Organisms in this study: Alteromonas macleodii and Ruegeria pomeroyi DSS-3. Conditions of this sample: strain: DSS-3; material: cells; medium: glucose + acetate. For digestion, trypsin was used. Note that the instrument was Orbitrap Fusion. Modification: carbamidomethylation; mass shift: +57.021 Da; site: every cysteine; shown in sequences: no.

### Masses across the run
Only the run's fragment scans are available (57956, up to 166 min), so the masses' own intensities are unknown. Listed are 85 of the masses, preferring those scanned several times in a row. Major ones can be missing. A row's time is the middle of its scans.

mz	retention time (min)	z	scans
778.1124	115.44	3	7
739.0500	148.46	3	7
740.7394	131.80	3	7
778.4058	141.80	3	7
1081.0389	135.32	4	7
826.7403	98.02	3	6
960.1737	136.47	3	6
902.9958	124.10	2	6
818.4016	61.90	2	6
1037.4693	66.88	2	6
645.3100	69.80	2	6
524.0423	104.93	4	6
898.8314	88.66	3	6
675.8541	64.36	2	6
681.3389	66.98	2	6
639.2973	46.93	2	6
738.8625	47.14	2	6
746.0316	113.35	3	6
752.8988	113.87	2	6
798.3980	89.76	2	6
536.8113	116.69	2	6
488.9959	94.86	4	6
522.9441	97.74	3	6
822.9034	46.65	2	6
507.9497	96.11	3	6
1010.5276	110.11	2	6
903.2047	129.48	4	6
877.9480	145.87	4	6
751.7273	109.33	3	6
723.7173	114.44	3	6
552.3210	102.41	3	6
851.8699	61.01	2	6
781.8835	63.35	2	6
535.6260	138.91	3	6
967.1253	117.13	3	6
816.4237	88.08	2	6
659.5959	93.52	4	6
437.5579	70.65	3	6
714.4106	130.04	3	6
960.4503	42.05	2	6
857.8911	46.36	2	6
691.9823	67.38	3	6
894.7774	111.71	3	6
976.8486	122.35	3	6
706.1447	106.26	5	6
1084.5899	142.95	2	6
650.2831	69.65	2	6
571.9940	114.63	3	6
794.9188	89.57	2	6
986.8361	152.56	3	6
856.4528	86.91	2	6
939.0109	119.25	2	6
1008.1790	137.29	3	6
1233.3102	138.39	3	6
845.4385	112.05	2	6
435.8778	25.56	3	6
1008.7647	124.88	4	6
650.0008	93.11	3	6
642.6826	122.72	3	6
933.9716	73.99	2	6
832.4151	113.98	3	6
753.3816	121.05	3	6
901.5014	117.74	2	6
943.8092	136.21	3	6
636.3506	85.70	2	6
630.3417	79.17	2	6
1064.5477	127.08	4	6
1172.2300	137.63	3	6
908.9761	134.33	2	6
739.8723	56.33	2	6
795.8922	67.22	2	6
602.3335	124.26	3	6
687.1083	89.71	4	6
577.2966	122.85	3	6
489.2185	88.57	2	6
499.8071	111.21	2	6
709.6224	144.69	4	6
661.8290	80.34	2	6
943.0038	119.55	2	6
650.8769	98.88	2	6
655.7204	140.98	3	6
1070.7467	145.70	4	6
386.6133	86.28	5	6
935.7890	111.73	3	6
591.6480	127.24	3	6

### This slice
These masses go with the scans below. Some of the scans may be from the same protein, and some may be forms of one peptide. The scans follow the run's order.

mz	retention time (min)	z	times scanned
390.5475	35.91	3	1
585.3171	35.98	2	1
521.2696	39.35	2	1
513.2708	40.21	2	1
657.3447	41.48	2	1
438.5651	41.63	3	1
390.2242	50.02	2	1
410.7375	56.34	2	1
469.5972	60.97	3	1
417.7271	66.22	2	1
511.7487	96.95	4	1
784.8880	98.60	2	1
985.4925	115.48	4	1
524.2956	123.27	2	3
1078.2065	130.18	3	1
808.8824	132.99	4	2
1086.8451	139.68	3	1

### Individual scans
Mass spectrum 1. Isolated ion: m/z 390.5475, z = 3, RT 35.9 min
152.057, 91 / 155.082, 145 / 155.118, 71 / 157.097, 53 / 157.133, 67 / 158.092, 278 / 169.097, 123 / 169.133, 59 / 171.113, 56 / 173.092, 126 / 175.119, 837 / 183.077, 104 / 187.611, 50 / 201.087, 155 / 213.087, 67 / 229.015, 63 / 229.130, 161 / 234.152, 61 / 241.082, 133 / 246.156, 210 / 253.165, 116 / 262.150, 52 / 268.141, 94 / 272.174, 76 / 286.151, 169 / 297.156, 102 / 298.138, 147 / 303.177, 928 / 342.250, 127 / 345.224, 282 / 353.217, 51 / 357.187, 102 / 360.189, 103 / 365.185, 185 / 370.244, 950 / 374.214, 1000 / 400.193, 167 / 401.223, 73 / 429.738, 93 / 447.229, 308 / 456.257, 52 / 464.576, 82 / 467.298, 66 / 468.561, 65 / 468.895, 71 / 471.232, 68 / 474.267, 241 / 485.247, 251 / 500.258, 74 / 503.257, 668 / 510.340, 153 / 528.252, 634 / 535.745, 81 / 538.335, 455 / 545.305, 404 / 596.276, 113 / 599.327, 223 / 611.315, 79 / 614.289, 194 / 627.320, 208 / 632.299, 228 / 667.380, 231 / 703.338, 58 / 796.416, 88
Matched peaks:
ion	m/z
y1	175.12
y2	246.16
y3	303.18
y4	374.21
y4²⁺	187.61
y5	503.26
y6	632.30
y7	703.34
b4	370.24
b5	467.30
b5²⁺	234.15
b6	538.34
b7	667.38
b8	796.42
y1-NH3	158.09
y2-NH3	229.13
y3-NH3	286.15
y4-NH3	357.19
y5-H2O	485.25
y6-H2O	614.29
b4-NH3	353.22
a4	342.25
a6	510.34
internal-AP	169.10
internal-LG	171.11
internal-AE-CO	173.09
internal-AE-H2O	183.08
internal-AE	201.09
internal-GAPA	297.16
internal-PAE	298.14
Sequence: KLGAPAEEAGAR
How sure: 99%
Other contenders: nothing close
Protein: Holliday junction branch migration complex subunit RuvB (ruvB, Q5LNT8)

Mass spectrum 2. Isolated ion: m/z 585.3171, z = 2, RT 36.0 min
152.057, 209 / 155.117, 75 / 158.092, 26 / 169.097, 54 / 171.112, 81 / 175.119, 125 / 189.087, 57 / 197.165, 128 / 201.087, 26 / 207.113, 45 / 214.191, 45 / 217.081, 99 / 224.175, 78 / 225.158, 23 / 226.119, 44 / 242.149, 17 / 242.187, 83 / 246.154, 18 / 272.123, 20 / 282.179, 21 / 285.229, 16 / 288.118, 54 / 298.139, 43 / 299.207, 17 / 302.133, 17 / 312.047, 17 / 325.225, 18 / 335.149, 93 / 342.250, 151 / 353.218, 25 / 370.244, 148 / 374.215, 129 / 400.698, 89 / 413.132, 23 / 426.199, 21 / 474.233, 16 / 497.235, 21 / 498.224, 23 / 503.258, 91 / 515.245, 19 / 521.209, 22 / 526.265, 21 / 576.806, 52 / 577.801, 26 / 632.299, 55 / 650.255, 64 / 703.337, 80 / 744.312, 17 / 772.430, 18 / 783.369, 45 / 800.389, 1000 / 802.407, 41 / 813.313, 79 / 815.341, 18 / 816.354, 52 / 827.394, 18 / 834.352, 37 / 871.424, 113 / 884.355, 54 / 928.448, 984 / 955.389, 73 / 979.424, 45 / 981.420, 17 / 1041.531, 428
Same neutral mass as scan 1, in a different charge state and at about the same time. Shared peaks include that scan's b4, y1, y2, y4, y5, y6 and y7.
Matched peaks:
ion	m/z
y1	175.12
y2	246.15
y4	374.22
y5	503.26
y6	632.30
y7	703.34
y8	800.39
y8²⁺	400.70
y9	871.42
y10	928.45
y11	1041.53
b2	242.19
b3	299.21
b4	370.24
y1-NH3	158.09
y8-NH3	783.37
b2-H2O	224.18
b2-NH3	225.16
b3-NH3	282.18
b4-NH3	353.22
a2	214.19
a4	342.25
parent-NH3²⁺	576.81
internal-AP	169.10
internal-LG	171.11
internal-AE	201.09
internal-GAP	226.12
internal-LGA	242.15
internal-PAE	298.14
Sequence: KLGAPAEEAGAR
How sure: 99%
Other contenders: nothing close
Protein: Holliday junction branch migration complex subunit RuvB (ruvB, Q5LNT8)

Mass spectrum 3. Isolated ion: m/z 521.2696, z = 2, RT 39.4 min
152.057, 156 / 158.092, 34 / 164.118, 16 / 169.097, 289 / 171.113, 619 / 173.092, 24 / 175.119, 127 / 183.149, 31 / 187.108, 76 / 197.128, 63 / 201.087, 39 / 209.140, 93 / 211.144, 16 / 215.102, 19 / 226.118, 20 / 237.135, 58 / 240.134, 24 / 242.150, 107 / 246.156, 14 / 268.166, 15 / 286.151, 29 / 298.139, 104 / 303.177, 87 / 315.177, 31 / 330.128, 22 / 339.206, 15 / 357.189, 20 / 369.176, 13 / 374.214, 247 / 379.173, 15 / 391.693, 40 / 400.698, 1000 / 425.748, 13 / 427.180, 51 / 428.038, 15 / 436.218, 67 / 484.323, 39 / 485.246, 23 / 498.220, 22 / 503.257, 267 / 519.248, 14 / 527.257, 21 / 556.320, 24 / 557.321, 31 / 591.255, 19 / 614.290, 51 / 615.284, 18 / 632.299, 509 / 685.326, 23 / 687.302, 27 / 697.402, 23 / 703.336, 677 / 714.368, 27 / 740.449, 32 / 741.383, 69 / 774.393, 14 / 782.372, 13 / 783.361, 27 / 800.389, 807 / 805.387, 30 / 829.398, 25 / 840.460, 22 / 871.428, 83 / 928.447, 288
Compared with scan 2, this peptide measures about 128.10 Da lighter. The peaks in common include scan 2's y4, y5, y6, y7, y8, y8²⁺, y9 and y10. Moved by the same mass: that scan's b3 to 171.11 (b2 here), b4 to 242.15 (b3 here).
Matched peaks:
ion	m/z
y1	175.12
y2	246.16
y3	303.18
y4	374.21
y5	503.26
y6	632.30
y7	703.34
y8	800.39
y8²⁺	400.70
y9	871.43
y9²⁺	436.22
y10	928.45
b2	171.11
b3	242.15
b4	339.21
y1-NH3	158.09
y3-NH3	286.15
y4-NH3	357.19
y5-H2O	485.25
y6-H2O	614.29
y7-H2O	685.33
y8-H2O	782.37
y8-NH3	783.36
y8-H2O²⁺	391.69
internal-AP	169.10
internal-AE-CO	173.09
internal-AE	201.09
internal-GAP	226.12
internal-APA	240.13
internal-PAE	298.14
internal-AEE	330.13
internal-APAE	369.18
internal-PAEE	427.18
internal-PAEEA	498.22
Sequence: LGAPAEEAGAR
How sure: 99%
Other contenders: nothing close
Protein: Holliday junction branch migration complex subunit RuvB (ruvB, Q5LNT8)

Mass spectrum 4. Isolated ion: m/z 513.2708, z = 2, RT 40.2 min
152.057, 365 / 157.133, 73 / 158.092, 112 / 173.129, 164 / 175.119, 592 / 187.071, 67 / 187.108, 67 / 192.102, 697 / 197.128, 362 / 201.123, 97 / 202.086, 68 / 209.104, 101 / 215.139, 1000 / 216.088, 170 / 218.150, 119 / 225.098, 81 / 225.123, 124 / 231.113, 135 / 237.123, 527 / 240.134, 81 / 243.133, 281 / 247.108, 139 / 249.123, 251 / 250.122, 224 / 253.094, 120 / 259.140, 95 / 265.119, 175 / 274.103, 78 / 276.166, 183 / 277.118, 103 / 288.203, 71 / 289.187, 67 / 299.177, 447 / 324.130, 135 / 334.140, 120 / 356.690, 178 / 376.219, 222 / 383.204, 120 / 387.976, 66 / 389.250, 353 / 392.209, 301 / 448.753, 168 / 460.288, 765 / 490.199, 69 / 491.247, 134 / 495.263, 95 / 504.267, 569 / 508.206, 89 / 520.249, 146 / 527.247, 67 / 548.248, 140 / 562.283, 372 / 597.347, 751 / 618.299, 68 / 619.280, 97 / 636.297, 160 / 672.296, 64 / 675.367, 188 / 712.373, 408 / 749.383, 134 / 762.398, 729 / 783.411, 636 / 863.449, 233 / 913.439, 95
Matched peaks:
ion	m/z
y1	175.12
y2	276.17
y3	389.25
y4	460.29
y5	597.35
y5²⁺	299.18
y6	712.37
y6²⁺	356.69
y7	783.41
y7²⁺	392.21
y8²⁺	448.75
b2	243.13
y1-NH3	158.09
y2-NH3	259.14
y7-H2O²⁺	383.20
b2-H2O	225.12
b5-H2O	548.25
b6-H2O	619.28
a2	215.14
parent-H2O²⁺	504.27
internal-AD	187.07
internal-HA	209.10
internal-DH-CO	225.10
internal-DH	253.09
internal-ADH	324.13
Sequence: ELADHALTR
How sure: 99%
Other contenders: nothing close
Protein: Holliday junction branch migration complex subunit RuvB (ruvB, Q5LNT8)

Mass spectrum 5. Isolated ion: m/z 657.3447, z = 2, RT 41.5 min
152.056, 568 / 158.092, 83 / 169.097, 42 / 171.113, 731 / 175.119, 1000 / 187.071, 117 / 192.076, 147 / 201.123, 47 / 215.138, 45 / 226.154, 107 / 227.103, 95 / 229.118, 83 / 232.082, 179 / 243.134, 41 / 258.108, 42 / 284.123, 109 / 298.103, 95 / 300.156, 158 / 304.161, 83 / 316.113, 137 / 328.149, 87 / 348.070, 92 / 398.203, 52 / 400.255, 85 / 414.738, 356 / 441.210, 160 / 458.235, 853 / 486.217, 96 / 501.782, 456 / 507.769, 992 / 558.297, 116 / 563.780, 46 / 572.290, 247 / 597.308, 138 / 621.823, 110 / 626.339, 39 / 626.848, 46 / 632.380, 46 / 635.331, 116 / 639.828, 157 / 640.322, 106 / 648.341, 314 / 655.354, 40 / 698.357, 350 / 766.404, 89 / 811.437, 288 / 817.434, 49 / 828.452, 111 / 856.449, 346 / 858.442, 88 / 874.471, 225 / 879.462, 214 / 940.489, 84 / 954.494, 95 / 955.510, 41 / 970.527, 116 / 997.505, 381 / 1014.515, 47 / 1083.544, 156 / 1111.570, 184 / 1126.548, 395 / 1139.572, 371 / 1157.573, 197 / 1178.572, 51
Matched peaks:
ion	m/z
y1	175.12
y2	304.16
y4	458.24
y7²⁺	414.74
y9²⁺	507.77
y10²⁺	572.29
y11²⁺	621.82
b2	171.11
b3	300.16
b5	486.22
b8	856.45
b11	1139.57
y1-NH3	158.09
y4-NH3	441.21
y5-NH3	597.31
y6-NH3	698.36
y7-NH3	811.44
y8-NH3	940.49
y9-NH3	997.51
y10-NH3	1126.55
y10-NH3²⁺	563.78
a8	828.45
a11	1111.57
parent-H2O²⁺	648.34
internal-EG	187.07
internal-VE-CO	201.12
internal-LT	215.14
internal-VE	229.12
internal-EL	243.13
internal-PGE	284.12
internal-EGE-H2O	298.10
internal-EGE	316.11
Sequence: AVEGELTRPGER
How sure: 99%
Other contenders: nothing close
Protein: YbaK/prolyl-tRNA synthetase domain protein (SPO3242, Q5LNG3)

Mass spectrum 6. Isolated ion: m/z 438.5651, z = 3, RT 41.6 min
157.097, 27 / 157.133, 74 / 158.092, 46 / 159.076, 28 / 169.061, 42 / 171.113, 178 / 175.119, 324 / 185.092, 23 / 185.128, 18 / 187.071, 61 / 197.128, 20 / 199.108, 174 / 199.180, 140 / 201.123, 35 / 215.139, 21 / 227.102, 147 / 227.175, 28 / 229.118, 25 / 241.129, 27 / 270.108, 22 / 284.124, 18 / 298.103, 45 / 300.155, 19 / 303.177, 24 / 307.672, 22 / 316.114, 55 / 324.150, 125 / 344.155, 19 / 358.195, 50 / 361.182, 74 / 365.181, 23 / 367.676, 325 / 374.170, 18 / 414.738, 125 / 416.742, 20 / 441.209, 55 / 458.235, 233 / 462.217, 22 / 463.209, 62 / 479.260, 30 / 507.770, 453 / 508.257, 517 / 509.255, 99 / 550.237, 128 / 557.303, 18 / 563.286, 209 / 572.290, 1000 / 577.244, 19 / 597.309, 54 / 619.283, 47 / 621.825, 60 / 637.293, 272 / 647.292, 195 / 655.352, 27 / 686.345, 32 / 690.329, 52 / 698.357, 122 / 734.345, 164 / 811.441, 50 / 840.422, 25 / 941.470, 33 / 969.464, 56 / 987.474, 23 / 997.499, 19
Same neutral mass as scan 5, in a different charge state and at about the same time. Shared peaks include scan 5's b2, b3, y1, y4, y7²⁺, y9²⁺, y10²⁺ and y11²⁺.
Matched peaks:
ion	m/z
y1	175.12
y3	361.18
y4	458.24
y5²⁺	307.67
y6²⁺	358.20
y7²⁺	414.74
y8²⁺	479.26
y9²⁺	507.77
y10²⁺	572.29
y11²⁺	621.83
b2	171.11
b3	300.16
y1-NH3	158.09
y3-NH3	344.16
y4-NH3	441.21
y5-NH3	597.31
y6-NH3	698.36
y7-NH3	811.44
y9-NH3	997.50
y10-H2O²⁺	563.29
internal-EG-CO	159.08
internal-EG-H2O	169.06
internal-EG	187.07
internal-LT-H2O	197.13
internal-VE-CO	201.12
internal-LT	215.14
internal-VE	229.12
internal-PGE	284.12
internal-EGE-H2O	298.10
internal-EGE	316.11
Sequence: AVEGELTRPGER
How sure: 99%
Other contenders: nothing close
Protein: YbaK/prolyl-tRNA synthetase domain protein (SPO3242, Q5LNG3)
Further peaks fit a co-eluting peptide: LLPSCAGR/2 at m/z 437.23, with b2 227.18, y3 303.18, y4 463.21, y5 550.24, y6 647.29

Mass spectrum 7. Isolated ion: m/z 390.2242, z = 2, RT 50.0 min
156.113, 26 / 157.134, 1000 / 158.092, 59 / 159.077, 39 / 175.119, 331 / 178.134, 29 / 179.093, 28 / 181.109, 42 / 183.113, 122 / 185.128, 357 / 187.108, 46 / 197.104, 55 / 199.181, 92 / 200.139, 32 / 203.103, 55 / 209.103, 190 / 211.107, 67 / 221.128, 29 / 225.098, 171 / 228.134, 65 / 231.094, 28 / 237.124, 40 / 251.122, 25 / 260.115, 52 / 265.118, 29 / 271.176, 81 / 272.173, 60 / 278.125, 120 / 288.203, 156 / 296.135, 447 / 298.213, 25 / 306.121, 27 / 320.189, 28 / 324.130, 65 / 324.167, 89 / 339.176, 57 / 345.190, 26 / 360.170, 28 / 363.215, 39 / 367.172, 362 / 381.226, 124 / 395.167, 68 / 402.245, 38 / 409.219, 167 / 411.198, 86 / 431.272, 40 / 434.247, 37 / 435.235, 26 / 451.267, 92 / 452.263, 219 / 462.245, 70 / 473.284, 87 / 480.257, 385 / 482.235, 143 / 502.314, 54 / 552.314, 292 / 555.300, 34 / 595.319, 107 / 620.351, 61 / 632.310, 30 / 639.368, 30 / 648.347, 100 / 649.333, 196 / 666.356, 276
Matched peaks:
ion	m/z
y2	187.11
y3	324.17
y4	411.20
y5	482.24
y6	595.32
b2	185.13
b3	298.21
a2	157.13
internal-ASH-H2O	278.13
internal-ASH	296.14
internal-ASHA	367.17
internal-LASH	409.22
Sequence: ALLASHAP
How sure: 90%
Other contenders: LALASHAP - 10%
Protein: TRAP dicarboxylate transporter, DctP subunit, putative (SPOA0280, Q5LKU9)

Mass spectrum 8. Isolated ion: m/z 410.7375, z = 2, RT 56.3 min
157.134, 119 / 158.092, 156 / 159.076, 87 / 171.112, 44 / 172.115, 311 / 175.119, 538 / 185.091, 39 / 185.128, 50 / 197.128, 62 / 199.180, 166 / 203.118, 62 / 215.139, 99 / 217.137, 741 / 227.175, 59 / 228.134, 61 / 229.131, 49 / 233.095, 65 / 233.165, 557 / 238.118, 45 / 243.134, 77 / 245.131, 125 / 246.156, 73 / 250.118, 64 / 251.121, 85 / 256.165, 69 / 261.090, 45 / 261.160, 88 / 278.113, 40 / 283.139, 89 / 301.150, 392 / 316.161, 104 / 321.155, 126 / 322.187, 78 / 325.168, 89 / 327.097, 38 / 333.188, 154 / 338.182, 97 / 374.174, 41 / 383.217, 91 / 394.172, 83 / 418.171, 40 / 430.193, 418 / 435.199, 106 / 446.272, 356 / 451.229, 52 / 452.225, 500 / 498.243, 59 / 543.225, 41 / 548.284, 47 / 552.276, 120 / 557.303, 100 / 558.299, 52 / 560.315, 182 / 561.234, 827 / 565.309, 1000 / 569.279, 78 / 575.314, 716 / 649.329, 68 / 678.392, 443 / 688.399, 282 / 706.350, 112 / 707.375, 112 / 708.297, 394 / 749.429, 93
Matched peaks:
ion	m/z
y1	175.12
y2	338.18
y3	452.23
y4	565.31
y5	678.39
y6	749.43
b3	256.17
y1-NH3	158.09
y2-NH3	321.16
y3-NH3	435.20
y4-NH3	548.28
Sequence: AAILNYR
How sure: 90%
Other contenders: IFVQSAR - 5%
Protein: Small-conductance mechanosensitive channel (SPO2323, Q5LR09)
Further peaks fit a co-eluting peptide: MLEISAR/2 at m/z 410.22, with b2 245.13, y2 246.16, y3 333.19, b3 374.17, y4 446.27, y5 575.31, y6 688.40

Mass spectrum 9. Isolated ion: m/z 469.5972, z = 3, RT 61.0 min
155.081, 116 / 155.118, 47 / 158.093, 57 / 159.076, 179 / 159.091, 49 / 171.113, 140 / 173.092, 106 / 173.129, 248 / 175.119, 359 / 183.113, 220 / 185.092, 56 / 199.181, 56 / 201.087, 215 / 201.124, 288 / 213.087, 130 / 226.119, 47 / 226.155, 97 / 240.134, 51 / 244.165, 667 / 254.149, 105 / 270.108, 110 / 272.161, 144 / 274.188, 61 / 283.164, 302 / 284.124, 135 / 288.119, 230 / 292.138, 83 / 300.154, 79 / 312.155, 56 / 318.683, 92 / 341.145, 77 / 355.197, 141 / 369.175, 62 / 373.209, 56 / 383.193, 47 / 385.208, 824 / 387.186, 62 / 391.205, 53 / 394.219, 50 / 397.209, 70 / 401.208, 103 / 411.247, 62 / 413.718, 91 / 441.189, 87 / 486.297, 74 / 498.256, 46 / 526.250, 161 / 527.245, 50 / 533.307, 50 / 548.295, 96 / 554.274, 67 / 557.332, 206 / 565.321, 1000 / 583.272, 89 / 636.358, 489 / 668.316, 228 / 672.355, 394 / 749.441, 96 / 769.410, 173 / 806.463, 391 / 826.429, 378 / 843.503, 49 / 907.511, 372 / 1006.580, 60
Matched peaks:
ion	m/z
y1	175.12
y2	274.19
y3	411.25
y5	565.32
y5²⁺	283.16
y6	636.36
y6²⁺	318.68
y7	749.44
y8	806.46
y9	907.51
y10	1006.58
b2	201.12
b3	272.16
b4	401.21
y1-NH3	158.09
y3-NH3	394.22
y5-NH3	548.30
b2-H2O	183.11
b3-H2O	254.15
b4-H2O	383.19
a2	173.13
a3	244.17
internal-PG	155.08
internal-SA	159.08
internal-AE-CO	173.09
internal-AE	201.09
internal-APG	226.12
internal-SAE-H2O	270.11
internal-SAE	288.12
internal-PGH	292.14
internal-AEV	300.15
internal-SAEV	387.19
Sequence: LSAEVTGIAPGHVR
How sure: 99%
Other contenders: nothing close
Protein: Tryptophan 2-monooxygenase (SPO3597, Q5LMG6)
Further peaks fit a co-eluting peptide: LGPDALEPK/2 at m/z 470.26, with b2 171.11, y3 373.21, y5 557.33, y6 672.36, y7 769.41, y8 826.43

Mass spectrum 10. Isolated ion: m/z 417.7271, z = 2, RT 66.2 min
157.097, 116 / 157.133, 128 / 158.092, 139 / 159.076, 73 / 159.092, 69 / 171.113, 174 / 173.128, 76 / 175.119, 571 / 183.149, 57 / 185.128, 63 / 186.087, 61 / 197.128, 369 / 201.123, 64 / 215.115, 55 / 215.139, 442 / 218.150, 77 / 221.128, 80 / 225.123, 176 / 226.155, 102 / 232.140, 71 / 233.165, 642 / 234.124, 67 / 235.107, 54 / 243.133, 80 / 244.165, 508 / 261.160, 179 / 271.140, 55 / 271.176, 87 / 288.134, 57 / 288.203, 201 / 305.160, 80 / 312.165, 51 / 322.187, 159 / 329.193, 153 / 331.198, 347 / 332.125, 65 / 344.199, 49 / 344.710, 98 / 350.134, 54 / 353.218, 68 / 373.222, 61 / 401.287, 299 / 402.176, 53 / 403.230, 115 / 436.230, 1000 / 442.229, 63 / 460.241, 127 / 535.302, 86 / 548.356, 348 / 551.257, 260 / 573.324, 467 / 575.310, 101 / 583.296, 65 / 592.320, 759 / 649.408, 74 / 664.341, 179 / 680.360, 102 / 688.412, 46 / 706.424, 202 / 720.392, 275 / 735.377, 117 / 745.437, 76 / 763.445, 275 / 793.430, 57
Matched peaks:
ion	m/z
y1	175.12
y2	322.19
y3	436.23
y4	535.30
y5	592.32
b2	243.13
y1-NH3	158.09
y2-NH3	305.16
b2-H2O	225.12
a2	215.14
internal-GVN	271.14
Sequence: ELGVNFR
How sure: 99%
Other contenders: nothing close
Protein: Holliday junction branch migration complex subunit RuvB (ruvB, Q5LNT8)
Further peaks fit a co-eluting peptide: AGGTFILR/2 at m/z 417.74, with b3 186.09, y2 288.20, y3 401.29, y4 548.36, y6 706.42, y7 763.45

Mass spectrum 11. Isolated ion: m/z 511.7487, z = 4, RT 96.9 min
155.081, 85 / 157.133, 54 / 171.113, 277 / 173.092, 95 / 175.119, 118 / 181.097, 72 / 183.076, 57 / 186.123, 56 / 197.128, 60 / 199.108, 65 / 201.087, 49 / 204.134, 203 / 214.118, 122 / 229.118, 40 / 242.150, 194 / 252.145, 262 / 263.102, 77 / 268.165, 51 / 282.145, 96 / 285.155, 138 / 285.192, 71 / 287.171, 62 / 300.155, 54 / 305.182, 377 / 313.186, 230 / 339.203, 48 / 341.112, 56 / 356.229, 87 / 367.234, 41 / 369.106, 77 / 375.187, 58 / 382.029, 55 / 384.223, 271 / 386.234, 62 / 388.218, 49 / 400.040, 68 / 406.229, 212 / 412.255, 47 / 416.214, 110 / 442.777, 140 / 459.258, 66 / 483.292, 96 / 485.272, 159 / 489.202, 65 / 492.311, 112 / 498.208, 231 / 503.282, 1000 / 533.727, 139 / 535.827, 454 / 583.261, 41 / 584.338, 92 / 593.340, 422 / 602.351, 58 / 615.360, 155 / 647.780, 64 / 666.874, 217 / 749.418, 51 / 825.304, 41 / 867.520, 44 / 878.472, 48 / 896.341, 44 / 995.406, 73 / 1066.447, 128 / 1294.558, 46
Matched peaks: none made
Sequence: no reliable match

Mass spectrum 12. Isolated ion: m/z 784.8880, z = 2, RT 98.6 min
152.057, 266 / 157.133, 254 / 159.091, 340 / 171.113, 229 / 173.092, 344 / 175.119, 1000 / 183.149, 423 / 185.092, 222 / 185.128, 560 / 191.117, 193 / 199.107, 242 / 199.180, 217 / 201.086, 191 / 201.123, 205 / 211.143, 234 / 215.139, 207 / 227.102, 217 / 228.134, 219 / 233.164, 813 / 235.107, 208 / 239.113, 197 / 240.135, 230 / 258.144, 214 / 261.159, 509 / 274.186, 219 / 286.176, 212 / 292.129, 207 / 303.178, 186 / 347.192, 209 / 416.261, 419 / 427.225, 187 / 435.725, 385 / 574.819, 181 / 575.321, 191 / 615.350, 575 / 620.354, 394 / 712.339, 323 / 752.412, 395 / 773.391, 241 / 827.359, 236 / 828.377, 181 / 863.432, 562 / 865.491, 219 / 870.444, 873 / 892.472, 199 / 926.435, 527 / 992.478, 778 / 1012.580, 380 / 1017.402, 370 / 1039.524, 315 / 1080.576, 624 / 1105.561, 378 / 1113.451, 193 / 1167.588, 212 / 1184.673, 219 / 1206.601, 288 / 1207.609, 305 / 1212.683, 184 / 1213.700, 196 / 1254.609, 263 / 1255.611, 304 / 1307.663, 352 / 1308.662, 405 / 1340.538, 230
Matched peaks:
ion	m/z
y1	175.12
y5	712.34
y6	827.36
y7	926.44
y8	1039.52
y10	1167.59
y11	1254.61
b2	185.13
a2	157.13
a3	286.18
y11 isotope	1255.61
Sequence: LAESGAIVDYLCTR at M+1
How sure: 85%
Other contenders: something else - 15%
Protein: glutathione transferase (SPO1257, Q5LU03)
Further peaks fit a co-eluting peptide: LFTTLENEGFIQR/2 at m/z 784.41, with b2 261.16, y2 303.18, y3 416.26, y5 620.35, y7 863.43, y8 992.48, y9 1105.56, y10 1206.60, y11 1307.66

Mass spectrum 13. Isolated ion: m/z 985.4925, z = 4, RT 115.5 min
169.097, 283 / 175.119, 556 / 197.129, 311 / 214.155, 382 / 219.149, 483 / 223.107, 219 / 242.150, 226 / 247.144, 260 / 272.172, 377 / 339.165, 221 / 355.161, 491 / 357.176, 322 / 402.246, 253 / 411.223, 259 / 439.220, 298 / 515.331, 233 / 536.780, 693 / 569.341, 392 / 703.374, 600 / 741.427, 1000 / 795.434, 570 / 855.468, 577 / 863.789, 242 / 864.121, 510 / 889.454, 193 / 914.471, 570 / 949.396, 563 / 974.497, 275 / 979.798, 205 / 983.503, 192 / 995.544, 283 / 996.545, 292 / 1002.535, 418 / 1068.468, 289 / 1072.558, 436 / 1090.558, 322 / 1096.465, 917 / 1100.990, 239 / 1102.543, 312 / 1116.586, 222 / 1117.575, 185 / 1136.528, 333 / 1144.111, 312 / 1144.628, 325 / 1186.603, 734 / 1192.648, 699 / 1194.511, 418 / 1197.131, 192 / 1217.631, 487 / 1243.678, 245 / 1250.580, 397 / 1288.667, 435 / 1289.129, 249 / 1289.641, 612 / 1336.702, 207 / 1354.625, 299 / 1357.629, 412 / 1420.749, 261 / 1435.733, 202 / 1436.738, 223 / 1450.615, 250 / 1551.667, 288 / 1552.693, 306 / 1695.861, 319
Matched peaks: none made
Sequence: none found
Some peaks fit a peptide that may have been co-isolated: GSDGDRDFVFPAADTPPSLVLFTQSKPSLADSPESKR/4 at m/z 984.49, with y1 175.12, y6 703.37, b9 949.40, b10 1096.47, y11 1186.60, b14 1450.62, b15 1551.67

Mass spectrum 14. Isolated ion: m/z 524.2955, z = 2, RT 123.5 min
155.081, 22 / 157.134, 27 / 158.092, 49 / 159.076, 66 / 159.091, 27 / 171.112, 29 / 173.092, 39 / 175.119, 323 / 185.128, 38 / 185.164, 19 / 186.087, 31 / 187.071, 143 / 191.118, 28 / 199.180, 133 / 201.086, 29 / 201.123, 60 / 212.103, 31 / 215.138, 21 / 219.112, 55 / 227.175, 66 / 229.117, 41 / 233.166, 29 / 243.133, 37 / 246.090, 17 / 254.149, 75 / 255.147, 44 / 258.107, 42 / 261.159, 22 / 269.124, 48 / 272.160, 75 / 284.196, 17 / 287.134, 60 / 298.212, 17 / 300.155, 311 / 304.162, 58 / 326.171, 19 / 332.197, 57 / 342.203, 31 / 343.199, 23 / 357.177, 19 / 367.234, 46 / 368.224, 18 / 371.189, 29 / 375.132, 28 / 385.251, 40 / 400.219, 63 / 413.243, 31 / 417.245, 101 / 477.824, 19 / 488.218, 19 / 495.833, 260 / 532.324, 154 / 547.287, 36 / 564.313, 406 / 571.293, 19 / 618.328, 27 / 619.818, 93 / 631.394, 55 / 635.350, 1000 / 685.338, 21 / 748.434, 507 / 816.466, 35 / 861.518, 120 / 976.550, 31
Matched peaks:
ion	m/z
y1	175.12
y2	304.16
y3	417.25
y4	564.31
y5	635.35
y6	748.43
y7	861.52
y8	976.55
b2	187.07
b3	300.16
b4	413.24
y1-NH3	158.09
y2-NH3	287.13
y3-NH3	400.22
y4-NH3	547.29
y5-NH3	618.33
a2	159.08
a3	272.16
internal-LA-CO	157.13
internal-LA	185.13
internal-AF-CO	191.12
internal-LL-CO	199.18
internal-DL-CO	201.12
internal-LE-CO	215.14
internal-AF	219.11
internal-LL	227.18
internal-DL	229.12
internal-FL-CO	233.17
internal-LE	243.13
internal-FL	261.16
internal-LLA	298.21
internal-LAF	332.20
internal-DLL	342.20
Sequence: ADLLAFLER
How sure: 99%
Other contenders: nothing close
Protein: YbaK/prolyl-tRNA synthetase domain protein (SPO3242, Q5LNG3)

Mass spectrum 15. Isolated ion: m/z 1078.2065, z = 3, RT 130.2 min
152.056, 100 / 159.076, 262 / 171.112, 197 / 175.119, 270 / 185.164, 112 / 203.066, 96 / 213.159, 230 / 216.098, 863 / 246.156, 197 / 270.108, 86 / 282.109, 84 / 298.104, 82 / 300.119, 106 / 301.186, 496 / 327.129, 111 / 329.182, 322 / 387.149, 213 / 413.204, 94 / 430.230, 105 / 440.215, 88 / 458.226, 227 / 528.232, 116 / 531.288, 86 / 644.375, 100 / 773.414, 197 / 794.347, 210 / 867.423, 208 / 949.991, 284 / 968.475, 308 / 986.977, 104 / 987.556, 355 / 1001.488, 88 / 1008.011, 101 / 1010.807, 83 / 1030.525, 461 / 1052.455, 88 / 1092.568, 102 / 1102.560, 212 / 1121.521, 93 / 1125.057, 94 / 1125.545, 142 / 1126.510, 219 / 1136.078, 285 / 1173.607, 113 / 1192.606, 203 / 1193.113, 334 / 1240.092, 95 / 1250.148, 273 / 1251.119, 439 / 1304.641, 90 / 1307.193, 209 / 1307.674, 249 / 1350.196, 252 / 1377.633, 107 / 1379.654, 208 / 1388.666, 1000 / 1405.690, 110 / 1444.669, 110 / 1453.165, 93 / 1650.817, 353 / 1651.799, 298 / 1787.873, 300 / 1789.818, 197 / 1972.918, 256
Matched peaks: none made
Sequence: unassigned

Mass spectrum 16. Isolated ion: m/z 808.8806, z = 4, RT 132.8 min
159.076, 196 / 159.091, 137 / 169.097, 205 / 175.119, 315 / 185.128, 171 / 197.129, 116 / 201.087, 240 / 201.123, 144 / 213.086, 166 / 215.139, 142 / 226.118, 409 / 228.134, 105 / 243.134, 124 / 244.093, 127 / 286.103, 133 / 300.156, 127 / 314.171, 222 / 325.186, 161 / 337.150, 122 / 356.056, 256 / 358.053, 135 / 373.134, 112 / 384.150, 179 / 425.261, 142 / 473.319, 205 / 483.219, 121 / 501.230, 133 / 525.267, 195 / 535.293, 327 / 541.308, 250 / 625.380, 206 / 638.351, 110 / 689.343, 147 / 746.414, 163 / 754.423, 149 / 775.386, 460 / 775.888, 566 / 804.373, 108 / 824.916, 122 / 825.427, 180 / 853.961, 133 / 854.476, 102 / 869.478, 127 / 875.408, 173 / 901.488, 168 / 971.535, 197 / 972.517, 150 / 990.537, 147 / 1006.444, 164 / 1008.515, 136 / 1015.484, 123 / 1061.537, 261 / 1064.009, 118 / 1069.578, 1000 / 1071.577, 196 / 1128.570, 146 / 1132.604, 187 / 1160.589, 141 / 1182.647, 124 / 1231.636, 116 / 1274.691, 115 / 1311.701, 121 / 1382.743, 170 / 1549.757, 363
Matched peaks: none made
Sequence: no confident match

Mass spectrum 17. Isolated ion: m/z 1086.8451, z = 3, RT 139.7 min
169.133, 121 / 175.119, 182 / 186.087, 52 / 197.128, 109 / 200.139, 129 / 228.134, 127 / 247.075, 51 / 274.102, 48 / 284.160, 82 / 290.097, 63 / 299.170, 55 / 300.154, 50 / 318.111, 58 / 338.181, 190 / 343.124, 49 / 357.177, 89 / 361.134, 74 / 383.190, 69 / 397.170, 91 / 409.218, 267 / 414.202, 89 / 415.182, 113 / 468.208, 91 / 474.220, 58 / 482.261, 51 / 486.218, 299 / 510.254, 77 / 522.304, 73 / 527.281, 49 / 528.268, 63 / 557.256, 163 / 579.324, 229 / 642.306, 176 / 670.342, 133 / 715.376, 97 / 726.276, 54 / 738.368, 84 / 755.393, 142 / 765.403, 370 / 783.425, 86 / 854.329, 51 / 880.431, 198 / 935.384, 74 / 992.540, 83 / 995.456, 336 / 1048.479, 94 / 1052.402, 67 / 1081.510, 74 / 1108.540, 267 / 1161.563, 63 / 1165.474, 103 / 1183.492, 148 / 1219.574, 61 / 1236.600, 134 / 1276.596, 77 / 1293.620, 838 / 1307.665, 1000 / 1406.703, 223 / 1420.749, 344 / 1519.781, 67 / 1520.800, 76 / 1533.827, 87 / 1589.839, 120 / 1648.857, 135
Matched peaks:
ion	m/z
y1	175.12
y2	338.18
y3	409.22
y4	522.30
y5	579.32
y6	765.40
y7	880.43
y8	995.46
y9	1108.54
y10	1236.60
y11	1293.62
y12	1406.70
y13	1519.78
b2	247.08
b3	318.11
b7	726.28
b8	854.33
b11	1183.49
y10-NH3	1219.57
y11-NH3	1276.60
b10-H2O	1052.40
b11-H2O	1165.47
internal-PV-CO	169.13
internal-GQ	186.09
internal-PV	197.13
internal-DAS	274.10
internal-PVS	284.16
internal-SSD	290.10
internal-LGQ	299.17
internal-DAL	300.15
internal-QLD	357.18
internal-DASS	361.13
internal-PVSSD	486.22
internal-PVSSDA	557.26
Sequence: MDASSAYQDTLPVSSDALLGQLDDWGLAYR
How sure: 99%
Other contenders: nothing close
Protein: YbaK/prolyl-tRNA synthetase domain protein (SPO3242, Q5LNG3)

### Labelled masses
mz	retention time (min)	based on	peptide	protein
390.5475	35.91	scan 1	KLGAPAEEAGAR	ruvB
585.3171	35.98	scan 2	KLGAPAEEAGAR	ruvB
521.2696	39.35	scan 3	LGAPAEEAGAR	ruvB
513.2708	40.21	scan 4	ELADHALTR	ruvB
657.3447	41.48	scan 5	AVEGELTRPGER	YbaK/prolyl-tRNA synthetase domain protein (Q5LNG3)
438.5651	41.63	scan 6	AVEGELTRPGER	YbaK/prolyl-tRNA synthetase domain protein (Q5LNG3)
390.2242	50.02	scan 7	ALLASHAP	TRAP dicarboxylate transporter, DctP subunit, putative (Q5LKU9)
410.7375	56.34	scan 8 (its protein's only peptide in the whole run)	AAILNYR	Small-conductance mechanosensitive channel (Q5LR09) (rests on one peptide)
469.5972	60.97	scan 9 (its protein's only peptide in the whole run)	LSAEVTGIAPGHVR	Tryptophan 2-monooxygenase (Q5LMG6) (rests on one peptide)
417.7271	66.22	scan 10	ELGVNFR	ruvB
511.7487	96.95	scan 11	unknown	-
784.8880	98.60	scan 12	LAESGAIVDYLCTR at M+1	glutathione transferase (Q5LU03)
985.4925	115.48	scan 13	unknown	-
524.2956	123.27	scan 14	ADLLAFLER	YbaK/prolyl-tRNA synthetase domain protein (Q5LNG3)
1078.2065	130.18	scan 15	unknown	-
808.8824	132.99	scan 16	unknown	-
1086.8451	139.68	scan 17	MDASSAYQDTLPVSSDALLGQLDDWGLAYR	YbaK/prolyl-tRNA synthetase domain protein (Q5LNG3)

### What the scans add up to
- Scans 1, 2, 3, 4 and 10: 4 peptides of Holliday junction branch migration complex subunit RuvB (ruvB, Q5LNT8). These scans cover residues 76-82, 197-208 and 243-251 of its 341 residues.
- Scans 5, 6, 14 and 17: 3 peptides of YbaK/prolyl-tRNA synthetase domain protein (SPO3242, Q5LNG3). These scans cover residues 7-36, 51-62 and 165-173 of its 187 residues.